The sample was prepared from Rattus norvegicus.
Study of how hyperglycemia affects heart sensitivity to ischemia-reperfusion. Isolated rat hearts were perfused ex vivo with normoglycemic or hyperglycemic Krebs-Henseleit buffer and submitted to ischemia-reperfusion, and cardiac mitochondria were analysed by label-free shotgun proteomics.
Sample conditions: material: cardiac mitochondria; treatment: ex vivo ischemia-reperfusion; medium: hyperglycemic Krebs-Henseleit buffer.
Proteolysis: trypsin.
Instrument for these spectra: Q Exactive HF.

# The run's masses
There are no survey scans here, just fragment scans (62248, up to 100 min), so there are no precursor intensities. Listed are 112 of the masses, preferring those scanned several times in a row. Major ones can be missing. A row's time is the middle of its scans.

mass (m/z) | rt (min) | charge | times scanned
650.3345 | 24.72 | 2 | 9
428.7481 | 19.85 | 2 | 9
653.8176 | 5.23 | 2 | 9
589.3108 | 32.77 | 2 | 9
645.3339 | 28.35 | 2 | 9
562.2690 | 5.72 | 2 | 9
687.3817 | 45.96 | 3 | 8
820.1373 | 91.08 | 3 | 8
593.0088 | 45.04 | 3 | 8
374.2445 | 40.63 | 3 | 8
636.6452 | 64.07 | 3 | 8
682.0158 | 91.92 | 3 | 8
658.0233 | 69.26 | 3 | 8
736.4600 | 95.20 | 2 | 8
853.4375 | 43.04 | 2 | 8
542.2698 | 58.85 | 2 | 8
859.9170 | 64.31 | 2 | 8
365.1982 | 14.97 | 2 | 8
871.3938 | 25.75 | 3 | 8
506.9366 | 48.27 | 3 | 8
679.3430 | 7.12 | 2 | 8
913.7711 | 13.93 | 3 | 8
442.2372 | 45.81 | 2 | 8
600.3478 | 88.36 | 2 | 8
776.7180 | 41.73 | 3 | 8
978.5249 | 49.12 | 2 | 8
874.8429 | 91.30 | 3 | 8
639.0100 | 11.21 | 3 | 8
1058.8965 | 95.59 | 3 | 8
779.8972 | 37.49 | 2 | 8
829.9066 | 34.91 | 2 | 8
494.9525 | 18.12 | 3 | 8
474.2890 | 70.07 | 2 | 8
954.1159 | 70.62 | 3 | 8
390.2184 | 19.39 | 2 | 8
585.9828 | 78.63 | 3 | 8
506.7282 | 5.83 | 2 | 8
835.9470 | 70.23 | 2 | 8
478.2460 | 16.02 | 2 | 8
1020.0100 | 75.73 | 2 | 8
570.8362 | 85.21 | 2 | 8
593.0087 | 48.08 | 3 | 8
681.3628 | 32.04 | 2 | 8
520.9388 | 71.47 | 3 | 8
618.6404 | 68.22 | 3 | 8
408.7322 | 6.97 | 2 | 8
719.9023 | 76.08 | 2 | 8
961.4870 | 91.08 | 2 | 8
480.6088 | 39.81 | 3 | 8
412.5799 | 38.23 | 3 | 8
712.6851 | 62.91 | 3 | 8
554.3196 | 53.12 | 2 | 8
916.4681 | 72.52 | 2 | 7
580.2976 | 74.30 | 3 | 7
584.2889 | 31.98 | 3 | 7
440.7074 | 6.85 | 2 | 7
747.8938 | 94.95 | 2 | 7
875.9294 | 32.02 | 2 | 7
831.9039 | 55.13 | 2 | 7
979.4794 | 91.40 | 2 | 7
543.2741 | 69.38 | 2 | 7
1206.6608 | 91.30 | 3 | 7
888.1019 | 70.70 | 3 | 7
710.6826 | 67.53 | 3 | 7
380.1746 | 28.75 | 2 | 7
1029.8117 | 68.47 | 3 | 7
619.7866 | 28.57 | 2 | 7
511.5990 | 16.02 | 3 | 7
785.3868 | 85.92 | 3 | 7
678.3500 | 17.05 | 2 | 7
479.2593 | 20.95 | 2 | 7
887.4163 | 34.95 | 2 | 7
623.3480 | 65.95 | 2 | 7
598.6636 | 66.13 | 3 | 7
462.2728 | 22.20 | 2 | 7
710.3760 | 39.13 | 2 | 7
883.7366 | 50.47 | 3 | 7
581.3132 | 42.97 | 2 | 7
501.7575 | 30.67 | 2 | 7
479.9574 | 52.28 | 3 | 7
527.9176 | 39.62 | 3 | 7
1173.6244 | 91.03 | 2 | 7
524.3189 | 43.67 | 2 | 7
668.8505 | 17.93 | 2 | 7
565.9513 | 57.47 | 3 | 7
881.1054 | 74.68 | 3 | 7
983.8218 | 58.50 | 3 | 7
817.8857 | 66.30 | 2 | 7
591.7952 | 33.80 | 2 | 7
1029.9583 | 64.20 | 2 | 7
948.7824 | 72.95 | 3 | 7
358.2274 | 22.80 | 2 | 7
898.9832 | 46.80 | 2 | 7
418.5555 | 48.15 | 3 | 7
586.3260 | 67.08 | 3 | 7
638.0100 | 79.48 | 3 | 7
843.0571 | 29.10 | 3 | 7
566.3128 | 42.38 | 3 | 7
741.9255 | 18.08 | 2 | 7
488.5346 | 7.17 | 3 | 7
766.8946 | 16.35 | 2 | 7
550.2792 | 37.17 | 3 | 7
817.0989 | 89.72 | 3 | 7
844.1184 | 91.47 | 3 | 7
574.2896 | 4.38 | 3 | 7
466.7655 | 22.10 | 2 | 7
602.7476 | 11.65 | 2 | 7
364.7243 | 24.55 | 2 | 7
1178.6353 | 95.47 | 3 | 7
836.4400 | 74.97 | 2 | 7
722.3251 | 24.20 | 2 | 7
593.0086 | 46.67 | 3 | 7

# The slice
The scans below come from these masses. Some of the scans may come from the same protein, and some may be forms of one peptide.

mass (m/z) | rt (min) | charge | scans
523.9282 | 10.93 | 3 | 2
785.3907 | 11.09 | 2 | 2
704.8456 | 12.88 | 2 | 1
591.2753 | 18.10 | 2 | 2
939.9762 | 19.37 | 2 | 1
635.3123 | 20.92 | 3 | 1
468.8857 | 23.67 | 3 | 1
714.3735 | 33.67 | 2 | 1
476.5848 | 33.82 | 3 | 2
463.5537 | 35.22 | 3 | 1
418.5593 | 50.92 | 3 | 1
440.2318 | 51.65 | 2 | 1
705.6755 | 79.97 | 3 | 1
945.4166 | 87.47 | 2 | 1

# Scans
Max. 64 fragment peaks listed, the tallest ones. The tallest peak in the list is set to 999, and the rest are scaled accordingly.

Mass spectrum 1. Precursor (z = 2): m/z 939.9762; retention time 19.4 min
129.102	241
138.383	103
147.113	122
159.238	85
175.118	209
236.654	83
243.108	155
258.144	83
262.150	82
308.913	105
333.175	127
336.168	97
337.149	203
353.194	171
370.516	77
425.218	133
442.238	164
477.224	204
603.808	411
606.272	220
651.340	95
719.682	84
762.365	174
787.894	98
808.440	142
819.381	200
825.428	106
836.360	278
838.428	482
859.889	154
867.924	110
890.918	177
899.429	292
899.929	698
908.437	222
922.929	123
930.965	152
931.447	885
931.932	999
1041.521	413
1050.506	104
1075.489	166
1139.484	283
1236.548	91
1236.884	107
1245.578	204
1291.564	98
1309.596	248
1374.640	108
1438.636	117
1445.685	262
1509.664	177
Likeliest peptide: unidentified
Several fragments fit a peptide of similar m/z: QNKAEGLGM(ox)VTEEGSGEK (2+, m/z 940.44): 147.113 [y1], 243.108 [b2], 333.175 [y3], 442.238 [b4], 606.272 [y6], 836.360 [y8], 1139.484 [y11], 1309.596 [y13], 1438.636 [y14], 1509.664 [y15]

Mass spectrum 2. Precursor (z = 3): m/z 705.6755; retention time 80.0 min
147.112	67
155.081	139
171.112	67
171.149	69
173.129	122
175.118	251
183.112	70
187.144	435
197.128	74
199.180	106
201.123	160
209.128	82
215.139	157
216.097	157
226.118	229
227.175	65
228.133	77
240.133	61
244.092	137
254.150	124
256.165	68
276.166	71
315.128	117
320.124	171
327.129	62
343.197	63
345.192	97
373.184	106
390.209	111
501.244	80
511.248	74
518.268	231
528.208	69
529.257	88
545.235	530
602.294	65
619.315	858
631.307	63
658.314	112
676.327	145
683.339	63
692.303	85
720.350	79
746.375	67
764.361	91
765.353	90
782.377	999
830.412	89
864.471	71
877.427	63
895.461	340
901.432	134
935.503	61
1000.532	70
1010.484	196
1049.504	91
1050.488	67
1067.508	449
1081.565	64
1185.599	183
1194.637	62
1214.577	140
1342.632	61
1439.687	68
Likeliest peptide: TLQDAFPGAFGDLYTQNTR
ID confidence: 0.99
Close rivals: none in contention
Protein: Glypican-1 (Gpc1, P35053)
Peak annotations: 155.081 [internal PG], 175.118 [y1], 187.144 [a2], 197.128 [b2-H2O], 215.139 [b2], 216.097 [internal NT], 226.118 [internal PGA], 244.092 [internal QD], 276.166 [y2], 315.128 [internal QDA], 320.124 [internal FGD], 343.197 [b3], 373.184 [y3-NH3], 390.209 [y3], 501.244 [y4-NH3], 511.248 [b5-H2O], 518.268 [y4], 529.257 [b5], 545.235 [internal PGAFGD], 602.294 [y5-NH3], 619.315 [y5], 658.314 [b6-H2O], 676.327 [b6], 720.350 [y13(2+)], 764.361 [y6-H2O], 765.353 [y6-NH3], 782.377 [y6], 895.461 [y7], 901.432 [b9], 1010.484 [y8], 1049.504 [y9-H2O], 1050.488 [y9-NH3], 1067.508 [y9], 1214.577 [y10], 1342.632 [y12], 1439.687 [y13]

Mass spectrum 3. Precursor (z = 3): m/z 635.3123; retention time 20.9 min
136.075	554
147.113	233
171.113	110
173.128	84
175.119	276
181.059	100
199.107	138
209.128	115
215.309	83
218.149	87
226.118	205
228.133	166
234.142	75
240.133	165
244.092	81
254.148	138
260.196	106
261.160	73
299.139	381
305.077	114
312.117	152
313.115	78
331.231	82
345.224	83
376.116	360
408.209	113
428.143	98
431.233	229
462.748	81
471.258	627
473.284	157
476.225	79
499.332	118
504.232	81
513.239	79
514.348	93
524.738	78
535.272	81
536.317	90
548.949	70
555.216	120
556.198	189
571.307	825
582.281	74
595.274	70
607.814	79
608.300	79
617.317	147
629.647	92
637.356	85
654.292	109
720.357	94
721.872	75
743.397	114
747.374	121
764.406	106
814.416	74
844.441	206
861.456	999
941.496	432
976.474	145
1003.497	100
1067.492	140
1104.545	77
Likeliest peptide: QDSNQVQKDPQYQGLR
ID confidence: 0.90
Close rivals: none in contention
Protein: Serine--tRNA ligase, mitochondrial (Sars2, D3ZM09)
Peak annotations: 136.075 [immonium Y], 175.119 [y1], 244.092 [b2], 313.115 [b3-H2O], 345.224 [y3], 428.143 [b4-NH3], 431.233 [y7(2+)], 471.258 [internal VQKD], 473.284 [y4], 513.239 [b9-H2O(2+)], 555.216 [b5-H2O], 556.198 [b5-NH3], 607.814 [y10-H2O(2+)], 608.300 [y10-NH3(2+)], 654.292 [b6-H2O], 721.872 [y12-NH3(2+)], 747.374 [y6-NH3], 764.406 [y6], 844.441 [y7-NH3], 861.456 [y7], 976.474 [y8]

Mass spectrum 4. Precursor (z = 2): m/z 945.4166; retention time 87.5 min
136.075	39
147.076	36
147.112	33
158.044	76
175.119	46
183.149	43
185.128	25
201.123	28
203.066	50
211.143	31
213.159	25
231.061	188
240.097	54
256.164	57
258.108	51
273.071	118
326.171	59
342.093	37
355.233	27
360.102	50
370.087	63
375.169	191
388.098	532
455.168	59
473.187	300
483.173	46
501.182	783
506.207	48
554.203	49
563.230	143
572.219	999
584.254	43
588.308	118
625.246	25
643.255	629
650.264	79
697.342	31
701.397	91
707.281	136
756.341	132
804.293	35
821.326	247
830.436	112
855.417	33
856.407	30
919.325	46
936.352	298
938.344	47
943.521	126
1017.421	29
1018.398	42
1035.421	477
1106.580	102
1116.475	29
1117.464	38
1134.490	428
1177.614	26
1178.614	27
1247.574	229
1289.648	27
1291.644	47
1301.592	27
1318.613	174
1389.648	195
Likeliest peptide: (ac)-DDDIAALVVDNGSGMC(nem)K
ID confidence: 0.99
Close rivals: none in contention
Protein: Actin, cytoplasmic 1 (Actb, P60711)
Peak annotations: 147.112 [y1], 158.044 [b1], 185.128 [internal IA], 203.066 [internal DD-CO], 213.159 [internal LV], 231.061 [internal DD], 256.164 [internal IAA], 273.071 [b2], 355.233 [internal AALV], 360.102 [a3], 370.087 [b3-H2O], 375.169 [y2], 388.098 [b3], 473.187 [a4], 483.173 [b4-H2O], 501.182 [b4], 506.207 [y3], 554.203 [b5-H2O], 563.230 [y4], 572.219 [b5], 625.246 [b6-H2O], 643.255 [b6], 650.264 [y5], 707.281 [y6], 756.341 [b7], 804.293 [y7-NH3], 821.326 [y7], 919.325 [y8-NH3], 936.352 [y8], 1018.398 [y9-NH3], 1035.421 [y9], 1116.475 [y10-H2O], 1117.464 [y10-NH3], 1134.490 [y10], 1247.574 [y11], 1301.592 [y12-NH3], 1318.613 [y12], 1389.648 [y13]

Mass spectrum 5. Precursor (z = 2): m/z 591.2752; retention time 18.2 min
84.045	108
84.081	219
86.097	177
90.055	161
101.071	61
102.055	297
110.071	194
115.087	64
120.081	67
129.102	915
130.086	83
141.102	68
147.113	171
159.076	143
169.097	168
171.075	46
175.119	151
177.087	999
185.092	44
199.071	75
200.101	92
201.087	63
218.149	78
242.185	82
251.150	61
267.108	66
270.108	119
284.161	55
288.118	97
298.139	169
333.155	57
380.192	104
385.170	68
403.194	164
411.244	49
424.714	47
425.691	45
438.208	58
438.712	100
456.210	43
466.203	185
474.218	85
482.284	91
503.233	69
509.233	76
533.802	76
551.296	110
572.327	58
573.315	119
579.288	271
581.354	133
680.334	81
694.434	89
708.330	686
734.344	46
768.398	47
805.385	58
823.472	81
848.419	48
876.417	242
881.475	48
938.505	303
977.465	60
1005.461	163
Likeliest peptide: AQEHLEPAESA
ID confidence: 0.99
Close rivals: none in contention
Protein: Ubiquinone biosynthesis O-methyltransferase, mitochondrial (Coq3, Q63159)
Peak annotations: 84.045 [immonium E-H2O], 86.097 [immonium L/I], 90.055 [y1], 101.071 [immonium Q], 102.055 [immonium E], 110.071 [immonium H], 141.102 [internal PA-CO], 159.076 [y2-H2O], 169.097 [internal PA], 177.087 [y2], 200.101 [b2], 201.087 [internal AE], 251.150 [internal HL], 267.108 [internal EH], 288.118 [y3-H2O], 298.139 [internal EPA], 380.192 [internal EHL], 385.170 [internal PAES], 403.194 [b7(2+)], 438.208 [a4], 438.712 [b8(2+)], 456.210 [y5-H2O], 466.203 [b4], 474.218 [y5], 503.233 [b9(2+)], 509.233 [internal EHLE], 551.296 [a5], 579.288 [b5], 680.334 [a6], 708.330 [b6], 805.385 [b7], 848.419 [a8], 876.417 [b8], 977.465 [a9], 1005.461 [b9]

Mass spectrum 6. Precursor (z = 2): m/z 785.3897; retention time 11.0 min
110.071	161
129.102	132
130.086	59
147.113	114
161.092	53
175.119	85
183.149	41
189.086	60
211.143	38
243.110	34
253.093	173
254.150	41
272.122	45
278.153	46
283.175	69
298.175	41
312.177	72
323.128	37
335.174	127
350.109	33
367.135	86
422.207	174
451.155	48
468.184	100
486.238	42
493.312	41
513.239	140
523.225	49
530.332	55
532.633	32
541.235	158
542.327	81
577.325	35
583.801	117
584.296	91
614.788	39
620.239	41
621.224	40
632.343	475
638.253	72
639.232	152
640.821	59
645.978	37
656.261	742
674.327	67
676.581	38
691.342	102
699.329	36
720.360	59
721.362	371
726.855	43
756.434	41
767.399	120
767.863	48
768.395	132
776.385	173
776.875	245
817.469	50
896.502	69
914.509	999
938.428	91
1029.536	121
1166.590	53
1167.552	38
Likeliest peptide: TSTNHDPGKPLSGMK
ID confidence: 0.99
Close rivals: none in contention
Protein: Ubiquinone biosynthesis O-methyltransferase, mitochondrial (Coq3, Q63159)
Peak annotations: 110.071 [immonium H], 129.102 [y1-H2O], 130.086 [y1-NH3], 147.113 [y1], 161.092 [a2], 183.149 [internal PL-CO], 189.086 [b2], 211.143 [internal PL], 253.093 [internal HD], 272.122 [b3-H2O], 278.153 [y2], 283.175 [internal PGK], 298.175 [internal PLS], 335.174 [y3], 367.135 [internal NHD], 422.207 [y4], 468.184 [internal TNHD], 486.238 [internal PLSGM], 493.312 [internal PGKPL], 513.239 [a5], 523.225 [b5-H2O], 541.235 [b5], 583.801 [y11(2+)], 632.343 [y6], 638.253 [b6-H2O], 639.232 [b6-NH3], 640.821 [y12(2+)], 656.261 [b6], 691.342 [y13(2+)], 776.385 [p-H2O(2+)], 776.875 [p-NH3(2+)], 896.502 [y9-H2O], 914.509 [y9], 938.428 [b9], 1029.536 [y10], 1166.590 [y11]

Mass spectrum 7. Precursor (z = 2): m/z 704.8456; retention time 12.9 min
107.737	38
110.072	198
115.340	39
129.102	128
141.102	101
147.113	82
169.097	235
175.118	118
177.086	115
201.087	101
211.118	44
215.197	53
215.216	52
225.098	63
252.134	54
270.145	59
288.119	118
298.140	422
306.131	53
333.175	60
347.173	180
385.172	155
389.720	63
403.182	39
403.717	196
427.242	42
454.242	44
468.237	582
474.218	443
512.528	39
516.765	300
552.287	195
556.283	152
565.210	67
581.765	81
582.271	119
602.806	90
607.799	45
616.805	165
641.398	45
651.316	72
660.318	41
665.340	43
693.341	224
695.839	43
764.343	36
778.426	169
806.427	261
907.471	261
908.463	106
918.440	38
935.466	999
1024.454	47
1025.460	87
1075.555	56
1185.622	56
Relative to scan 5, the neutral mass is about 227.14 Da heavier. The peaks in common include that scan's y2 and y5. Shifted by that mass, divided by the ion's charge: that scan's b2 to 427.242 (b4 here), b4 to 693.341 (b6 here), b5 to 806.427 (b7 here), b6 to 935.466 (b8 here), b7(2+) to 516.765 (b9(2+) here).
Likeliest peptide: ARAQEHLEPAESA
ID confidence: 0.99
Close rivals: none in contention
Protein: Ubiquinone biosynthesis O-methyltransferase, mitochondrial (Coq3, Q63159)
Peak annotations: 110.072 [immonium H], 141.102 [internal PA-CO], 169.097 [internal PA], 177.086 [y2], 201.087 [internal AE], 211.118 [b2-NH3], 288.119 [y3-H2O], 298.140 [internal EPA], 306.131 [y3], 347.173 [b6(2+)], 385.172 [internal PAES], 403.717 [b7(2+)], 427.242 [b4], 468.237 [b8(2+)], 474.218 [y5], 516.765 [b9(2+)], 552.287 [b10(2+)], 556.283 [b5], 582.271 [y11-H2O(2+)], 607.799 [b11-H2O(2+)], 616.805 [b11(2+)], 651.316 [b12-H2O(2+)], 660.318 [b12(2+)], 693.341 [b6], 695.839 [p-H2O(2+)], 778.426 [a7], 806.427 [b7], 907.471 [a8], 918.440 [b8-NH3], 935.466 [b8]

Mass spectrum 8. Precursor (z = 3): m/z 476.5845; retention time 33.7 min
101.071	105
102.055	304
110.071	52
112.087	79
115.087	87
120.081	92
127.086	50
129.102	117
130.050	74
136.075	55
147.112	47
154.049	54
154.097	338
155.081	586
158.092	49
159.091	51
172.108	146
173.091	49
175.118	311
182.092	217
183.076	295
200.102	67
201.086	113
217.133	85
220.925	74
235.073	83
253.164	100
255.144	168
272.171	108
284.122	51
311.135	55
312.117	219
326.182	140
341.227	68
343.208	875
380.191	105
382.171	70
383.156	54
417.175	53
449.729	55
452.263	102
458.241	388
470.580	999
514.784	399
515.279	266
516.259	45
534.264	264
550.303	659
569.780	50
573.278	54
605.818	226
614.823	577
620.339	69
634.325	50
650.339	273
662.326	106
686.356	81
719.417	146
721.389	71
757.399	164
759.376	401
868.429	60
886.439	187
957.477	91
Likeliest peptide: QAEALRPFGDAPR
ID confidence: 0.99
Close rivals: none in contention
Protein: Glypican-1 (Gpc1, P35053)
Peak annotations: 101.071 [a1], 102.055 [immonium E], 112.087 [immonium R-NH3], 120.081 [immonium F], 158.092 [y1-NH3], 172.108 [y3(2+)], 173.091 [internal AE-CO], 175.118 [y1], 182.092 [b2-H2O], 183.076 [b2-NH3], 200.102 [b2], 201.086 [internal AE], 255.144 [y2-NH3], 272.171 [y2], 284.122 [internal DAP], 311.135 [b3-H2O], 312.117 [b3-NH3], 326.182 [y3-NH3], 341.227 [internal ALR], 343.208 [y3], 380.191 [y7(2+)], 382.171 [b4-H2O], 383.156 [b4-NH3], 417.175 [internal PFGD], 449.729 [y8-NH3(2+)], 470.580 [p-H2O(3+)], 514.784 [y9(2+)], 534.264 [b10-H2O(2+)], 550.303 [y10(2+)], 569.780 [b11-H2O(2+)], 605.818 [y11-H2O(2+)], 614.823 [y11(2+)], 650.339 [y12(2+)], 662.326 [y6], 759.376 [y7]

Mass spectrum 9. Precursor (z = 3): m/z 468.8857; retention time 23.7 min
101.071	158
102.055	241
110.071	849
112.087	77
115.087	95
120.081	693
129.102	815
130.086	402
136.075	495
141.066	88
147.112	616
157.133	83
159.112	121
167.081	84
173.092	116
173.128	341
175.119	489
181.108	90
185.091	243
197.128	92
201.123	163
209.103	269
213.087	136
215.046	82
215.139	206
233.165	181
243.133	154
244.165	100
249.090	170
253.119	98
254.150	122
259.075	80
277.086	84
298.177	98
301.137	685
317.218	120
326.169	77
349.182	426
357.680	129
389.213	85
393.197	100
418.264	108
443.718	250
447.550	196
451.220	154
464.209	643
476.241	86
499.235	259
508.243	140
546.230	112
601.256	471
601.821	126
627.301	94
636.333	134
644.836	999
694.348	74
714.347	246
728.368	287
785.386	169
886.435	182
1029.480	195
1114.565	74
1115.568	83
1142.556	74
Likeliest peptide: M(ox)ELETALHDSSR
ID confidence: 0.99
Close rivals: none in contention
Protein: Glypican-1 (Gpc1, P35053)
Peak annotations: 102.055 [immonium E], 110.071 [immonium H], 112.087 [immonium R-NH3], 175.119 [y1], 213.087 [b2-CH4SO], 249.090 [a2], 259.075 [b2-H2O], 277.086 [b2], 301.137 [y5(2+)], 326.169 [b3-CH4SO], 349.182 [y3], 357.680 [y6(2+)], 393.197 [y7(2+)], 443.718 [y8(2+)], 447.550 [p-CH4SO(3+)], 464.209 [y4], 499.235 [y9-H2O(2+)], 508.243 [y9(2+)], 627.301 [b6-CH4SO], 714.347 [y6], 785.386 [y7], 886.435 [y8]

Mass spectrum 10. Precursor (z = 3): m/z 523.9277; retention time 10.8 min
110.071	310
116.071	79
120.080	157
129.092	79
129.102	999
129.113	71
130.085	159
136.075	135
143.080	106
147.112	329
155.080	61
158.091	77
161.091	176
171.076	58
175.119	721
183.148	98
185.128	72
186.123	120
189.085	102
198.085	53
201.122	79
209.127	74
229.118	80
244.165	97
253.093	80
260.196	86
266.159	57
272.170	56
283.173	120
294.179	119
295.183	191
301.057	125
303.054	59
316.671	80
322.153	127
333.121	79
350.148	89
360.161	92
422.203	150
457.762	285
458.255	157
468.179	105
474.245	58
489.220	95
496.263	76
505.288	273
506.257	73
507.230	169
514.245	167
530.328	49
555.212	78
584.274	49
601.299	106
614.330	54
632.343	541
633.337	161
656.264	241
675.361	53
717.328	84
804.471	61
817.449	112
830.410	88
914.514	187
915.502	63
Same neutral mass as scan 6, at another charge and at about the same time. Recurring here: scan 6's b2, b6, y1, y4, y6 and y9.
Likeliest peptide: TSTNHDPGKPLSGMK
ID confidence: 0.90
Close rivals: none in contention
Protein: Ubiquinone biosynthesis O-methyltransferase, mitochondrial (Coq3, Q63159)
Peak annotations: 110.071 [immonium H], 129.102 [y1-H2O], 130.085 [y1-NH3], 147.112 [y1], 161.091 [a2], 171.076 [b2-H2O], 189.085 [b2], 283.173 [internal PGK], 316.671 [y6(2+)], 350.148 [internal HDP], 422.203 [y4], 457.762 [y9(2+)], 468.179 [internal TNHD], 614.330 [y6-H2O], 632.343 [y6], 656.264 [b6], 817.449 [y8], 914.514 [y9]

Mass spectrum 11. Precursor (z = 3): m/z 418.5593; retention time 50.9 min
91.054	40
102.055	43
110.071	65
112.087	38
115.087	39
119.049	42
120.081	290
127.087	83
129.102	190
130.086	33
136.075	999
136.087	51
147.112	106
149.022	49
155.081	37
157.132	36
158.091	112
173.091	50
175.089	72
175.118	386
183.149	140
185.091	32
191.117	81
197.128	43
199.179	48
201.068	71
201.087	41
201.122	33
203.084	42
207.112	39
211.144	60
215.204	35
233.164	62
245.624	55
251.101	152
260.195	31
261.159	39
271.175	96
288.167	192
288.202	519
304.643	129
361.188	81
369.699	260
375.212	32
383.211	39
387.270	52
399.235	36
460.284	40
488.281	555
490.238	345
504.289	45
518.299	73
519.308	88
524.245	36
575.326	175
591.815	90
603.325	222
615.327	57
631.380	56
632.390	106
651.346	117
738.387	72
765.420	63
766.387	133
Likeliest peptide: AFRDLYAELR
ID confidence: 0.99
Close rivals: none in contention
Protein: Glypican-1 (Gpc1, P35053)
Peak annotations: 102.055 [immonium E], 112.087 [immonium R-NH3], 120.081 [immonium F], 136.075 [immonium Y], 158.091 [y1-NH3], 173.091 [internal AE-CO], 175.118 [y1], 191.117 [a2], 201.087 [internal AE], 245.624 [b4(2+)], 271.175 [y2-NH3], 288.202 [y2], 375.212 [b3], 399.235 [y3-H2O], 488.281 [y4], 490.238 [b4], 575.326 [a5], 591.815 [y9(2+)], 603.325 [b5], 651.346 [y5], 738.387 [a6], 766.387 [b6]

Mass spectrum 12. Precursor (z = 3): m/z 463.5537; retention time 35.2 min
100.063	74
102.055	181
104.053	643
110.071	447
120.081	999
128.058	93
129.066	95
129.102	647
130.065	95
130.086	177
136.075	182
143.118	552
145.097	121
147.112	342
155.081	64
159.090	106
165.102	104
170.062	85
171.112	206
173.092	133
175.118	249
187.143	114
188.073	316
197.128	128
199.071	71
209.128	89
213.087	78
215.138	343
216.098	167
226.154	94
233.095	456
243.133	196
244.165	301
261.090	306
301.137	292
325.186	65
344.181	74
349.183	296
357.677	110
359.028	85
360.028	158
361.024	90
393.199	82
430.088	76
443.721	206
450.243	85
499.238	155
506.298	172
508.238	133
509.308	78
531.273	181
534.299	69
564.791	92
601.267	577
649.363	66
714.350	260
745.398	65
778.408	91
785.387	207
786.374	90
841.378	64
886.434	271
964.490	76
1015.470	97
Compared with scan 9, this peptide measures about 16.00 Da lighter. Recurring here: that scan's y5(2+), y6, y6(2+), y7, y7(2+), y8, y8(2+) and y9(2+). Moved by the same mass: scan 9's b2 to 261.090.
Likeliest peptide: MELETALHDSSR
ID confidence: 0.99
Close rivals: none in contention
Protein: Glypican-1 (Gpc1, P35053)
Peak annotations: 102.055 [immonium E], 104.053 [immonium M], 110.071 [immonium H], 175.118 [y1], 233.095 [a2], 261.090 [b2], 301.137 [y5(2+)], 344.181 [internal LET], 349.183 [y3], 357.677 [y6(2+)], 393.199 [y7(2+)], 443.721 [y8(2+)], 499.238 [y9-H2O(2+)], 508.238 [y9(2+)], 564.791 [y10(2+)], 601.267 [y5], 714.350 [y6], 785.387 [y7], 886.434 [y8], 1015.470 [y9]

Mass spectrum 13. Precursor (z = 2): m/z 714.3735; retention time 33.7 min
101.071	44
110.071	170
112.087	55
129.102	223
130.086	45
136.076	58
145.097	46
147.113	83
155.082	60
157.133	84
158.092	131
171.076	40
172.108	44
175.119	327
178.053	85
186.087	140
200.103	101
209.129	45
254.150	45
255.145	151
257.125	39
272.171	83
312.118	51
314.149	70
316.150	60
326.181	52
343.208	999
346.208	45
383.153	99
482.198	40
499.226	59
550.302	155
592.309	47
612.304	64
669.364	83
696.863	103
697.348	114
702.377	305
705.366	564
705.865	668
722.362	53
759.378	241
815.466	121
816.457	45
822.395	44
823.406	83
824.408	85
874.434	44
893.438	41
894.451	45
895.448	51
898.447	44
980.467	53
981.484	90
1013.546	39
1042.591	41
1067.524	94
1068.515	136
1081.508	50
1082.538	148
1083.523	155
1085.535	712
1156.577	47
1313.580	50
Same neutral mass as scan 8, in a different charge state and at about the same time. Recurring here: that scan's b2, y1, y2, y3, y7 and y10(2+).
Likeliest peptide: QAEALRPFGDAPR
ID confidence: 0.99
Close rivals: none in contention
Protein: Glypican-1 (Gpc1, P35053)
Peak annotations: 101.071 [a1], 112.087 [immonium R-NH3], 158.092 [y1-NH3], 172.108 [a2], 175.119 [y1], 200.103 [b2], 255.145 [y2-NH3], 272.171 [y2], 312.118 [b3-NH3], 326.181 [y3-NH3], 343.208 [y3], 383.153 [b4-NH3], 550.302 [y10(2+)], 669.364 [b6], 705.366 [p-H2O(2+)], 705.865 [p-NH3(2+)], 759.378 [y7], 898.447 [y8-NH3], 1067.524 [b10-H2O], 1068.515 [b10-NH3], 1085.535 [b10], 1156.577 [b11]

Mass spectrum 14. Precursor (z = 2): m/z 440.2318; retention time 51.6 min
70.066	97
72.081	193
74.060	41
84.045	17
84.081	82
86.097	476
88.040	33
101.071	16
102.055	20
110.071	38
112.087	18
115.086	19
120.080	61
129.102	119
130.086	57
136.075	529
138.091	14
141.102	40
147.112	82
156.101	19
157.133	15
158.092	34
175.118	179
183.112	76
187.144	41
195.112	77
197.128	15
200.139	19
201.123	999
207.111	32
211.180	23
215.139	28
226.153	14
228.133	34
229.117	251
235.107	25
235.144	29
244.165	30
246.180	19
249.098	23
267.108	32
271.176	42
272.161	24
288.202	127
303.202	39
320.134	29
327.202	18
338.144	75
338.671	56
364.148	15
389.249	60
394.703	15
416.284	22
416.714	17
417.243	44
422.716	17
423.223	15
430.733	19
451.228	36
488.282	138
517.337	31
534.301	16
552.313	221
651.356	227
Against scan 11, this peptide measures about 374.21 Da lighter. Shared peaks include that scan's y1, y2 and y4. Moved by the same mass: scan 11's b5 to 229.117 (b2 here).
Likeliest peptide: DLYAELR
ID confidence: 0.95
Close rivals: none in contention
Protein: Glypican-1 (Gpc1, P35053)
Peak annotations: 84.045 [immonium E-H2O], 86.097 [immonium L/I], 88.040 [a1], 102.055 [immonium E], 112.087 [immonium R-NH3], 136.075 [immonium Y], 158.092 [y1-NH3], 175.118 [y1], 201.123 [a2], 207.111 [internal YA-CO], 229.117 [b2], 235.107 [internal YA], 271.176 [y2-NH3], 288.202 [y2], 364.148 [internal YAE], 417.243 [y3], 488.282 [y4]
Apparently also in the isolation window: EHALLAYTLGVK (3+, m/z 438.92): 147.112 [y1], 246.180 [y2], 267.108 [b2], 303.202 [y3], 338.144 [b3], 416.284 [y4], 451.228 [b4]

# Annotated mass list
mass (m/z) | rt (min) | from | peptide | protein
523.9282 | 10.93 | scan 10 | TSTNHDPGKPLSGMK | Coq3
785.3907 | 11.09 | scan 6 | TSTNHDPGKPLSGMK | Coq3
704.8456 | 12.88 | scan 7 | ARAQEHLEPAESA | Coq3
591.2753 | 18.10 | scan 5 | AQEHLEPAESA | Coq3
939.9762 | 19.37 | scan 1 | unlabelled | -
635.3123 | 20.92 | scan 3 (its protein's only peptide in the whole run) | QDSNQVQKDPQYQGLR | Sars2 (rests on one peptide)
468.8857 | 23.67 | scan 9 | M(ox)ELETALHDSSR | Gpc1
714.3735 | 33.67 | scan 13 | QAEALRPFGDAPR | Gpc1
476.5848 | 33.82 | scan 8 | QAEALRPFGDAPR | Gpc1
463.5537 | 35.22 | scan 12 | MELETALHDSSR | Gpc1
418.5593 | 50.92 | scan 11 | AFRDLYAELR | Gpc1
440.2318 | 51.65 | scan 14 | DLYAELR | Gpc1
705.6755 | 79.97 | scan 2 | TLQDAFPGAFGDLYTQNTR | Gpc1
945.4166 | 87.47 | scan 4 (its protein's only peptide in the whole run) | (ac)-DDDIAALVVDNGSGMC(nem)K | Actb (rests on one peptide)

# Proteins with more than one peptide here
- Scans 2, 8, 9, 11, 12, 13 and 14: 5 peptides of Glypican-1 (Gpc1, P35053). These scans cover residues 83-94, 121-149 and 195-207 of its 558 residues.
- Scans 5, 6, 7 and 10: 3 peptides of Ubiquinone biosynthesis O-methyltransferase, mitochondrial (Coq3, Q63159). These scans cover residues 135-149 and 333-345 of its 345 residues.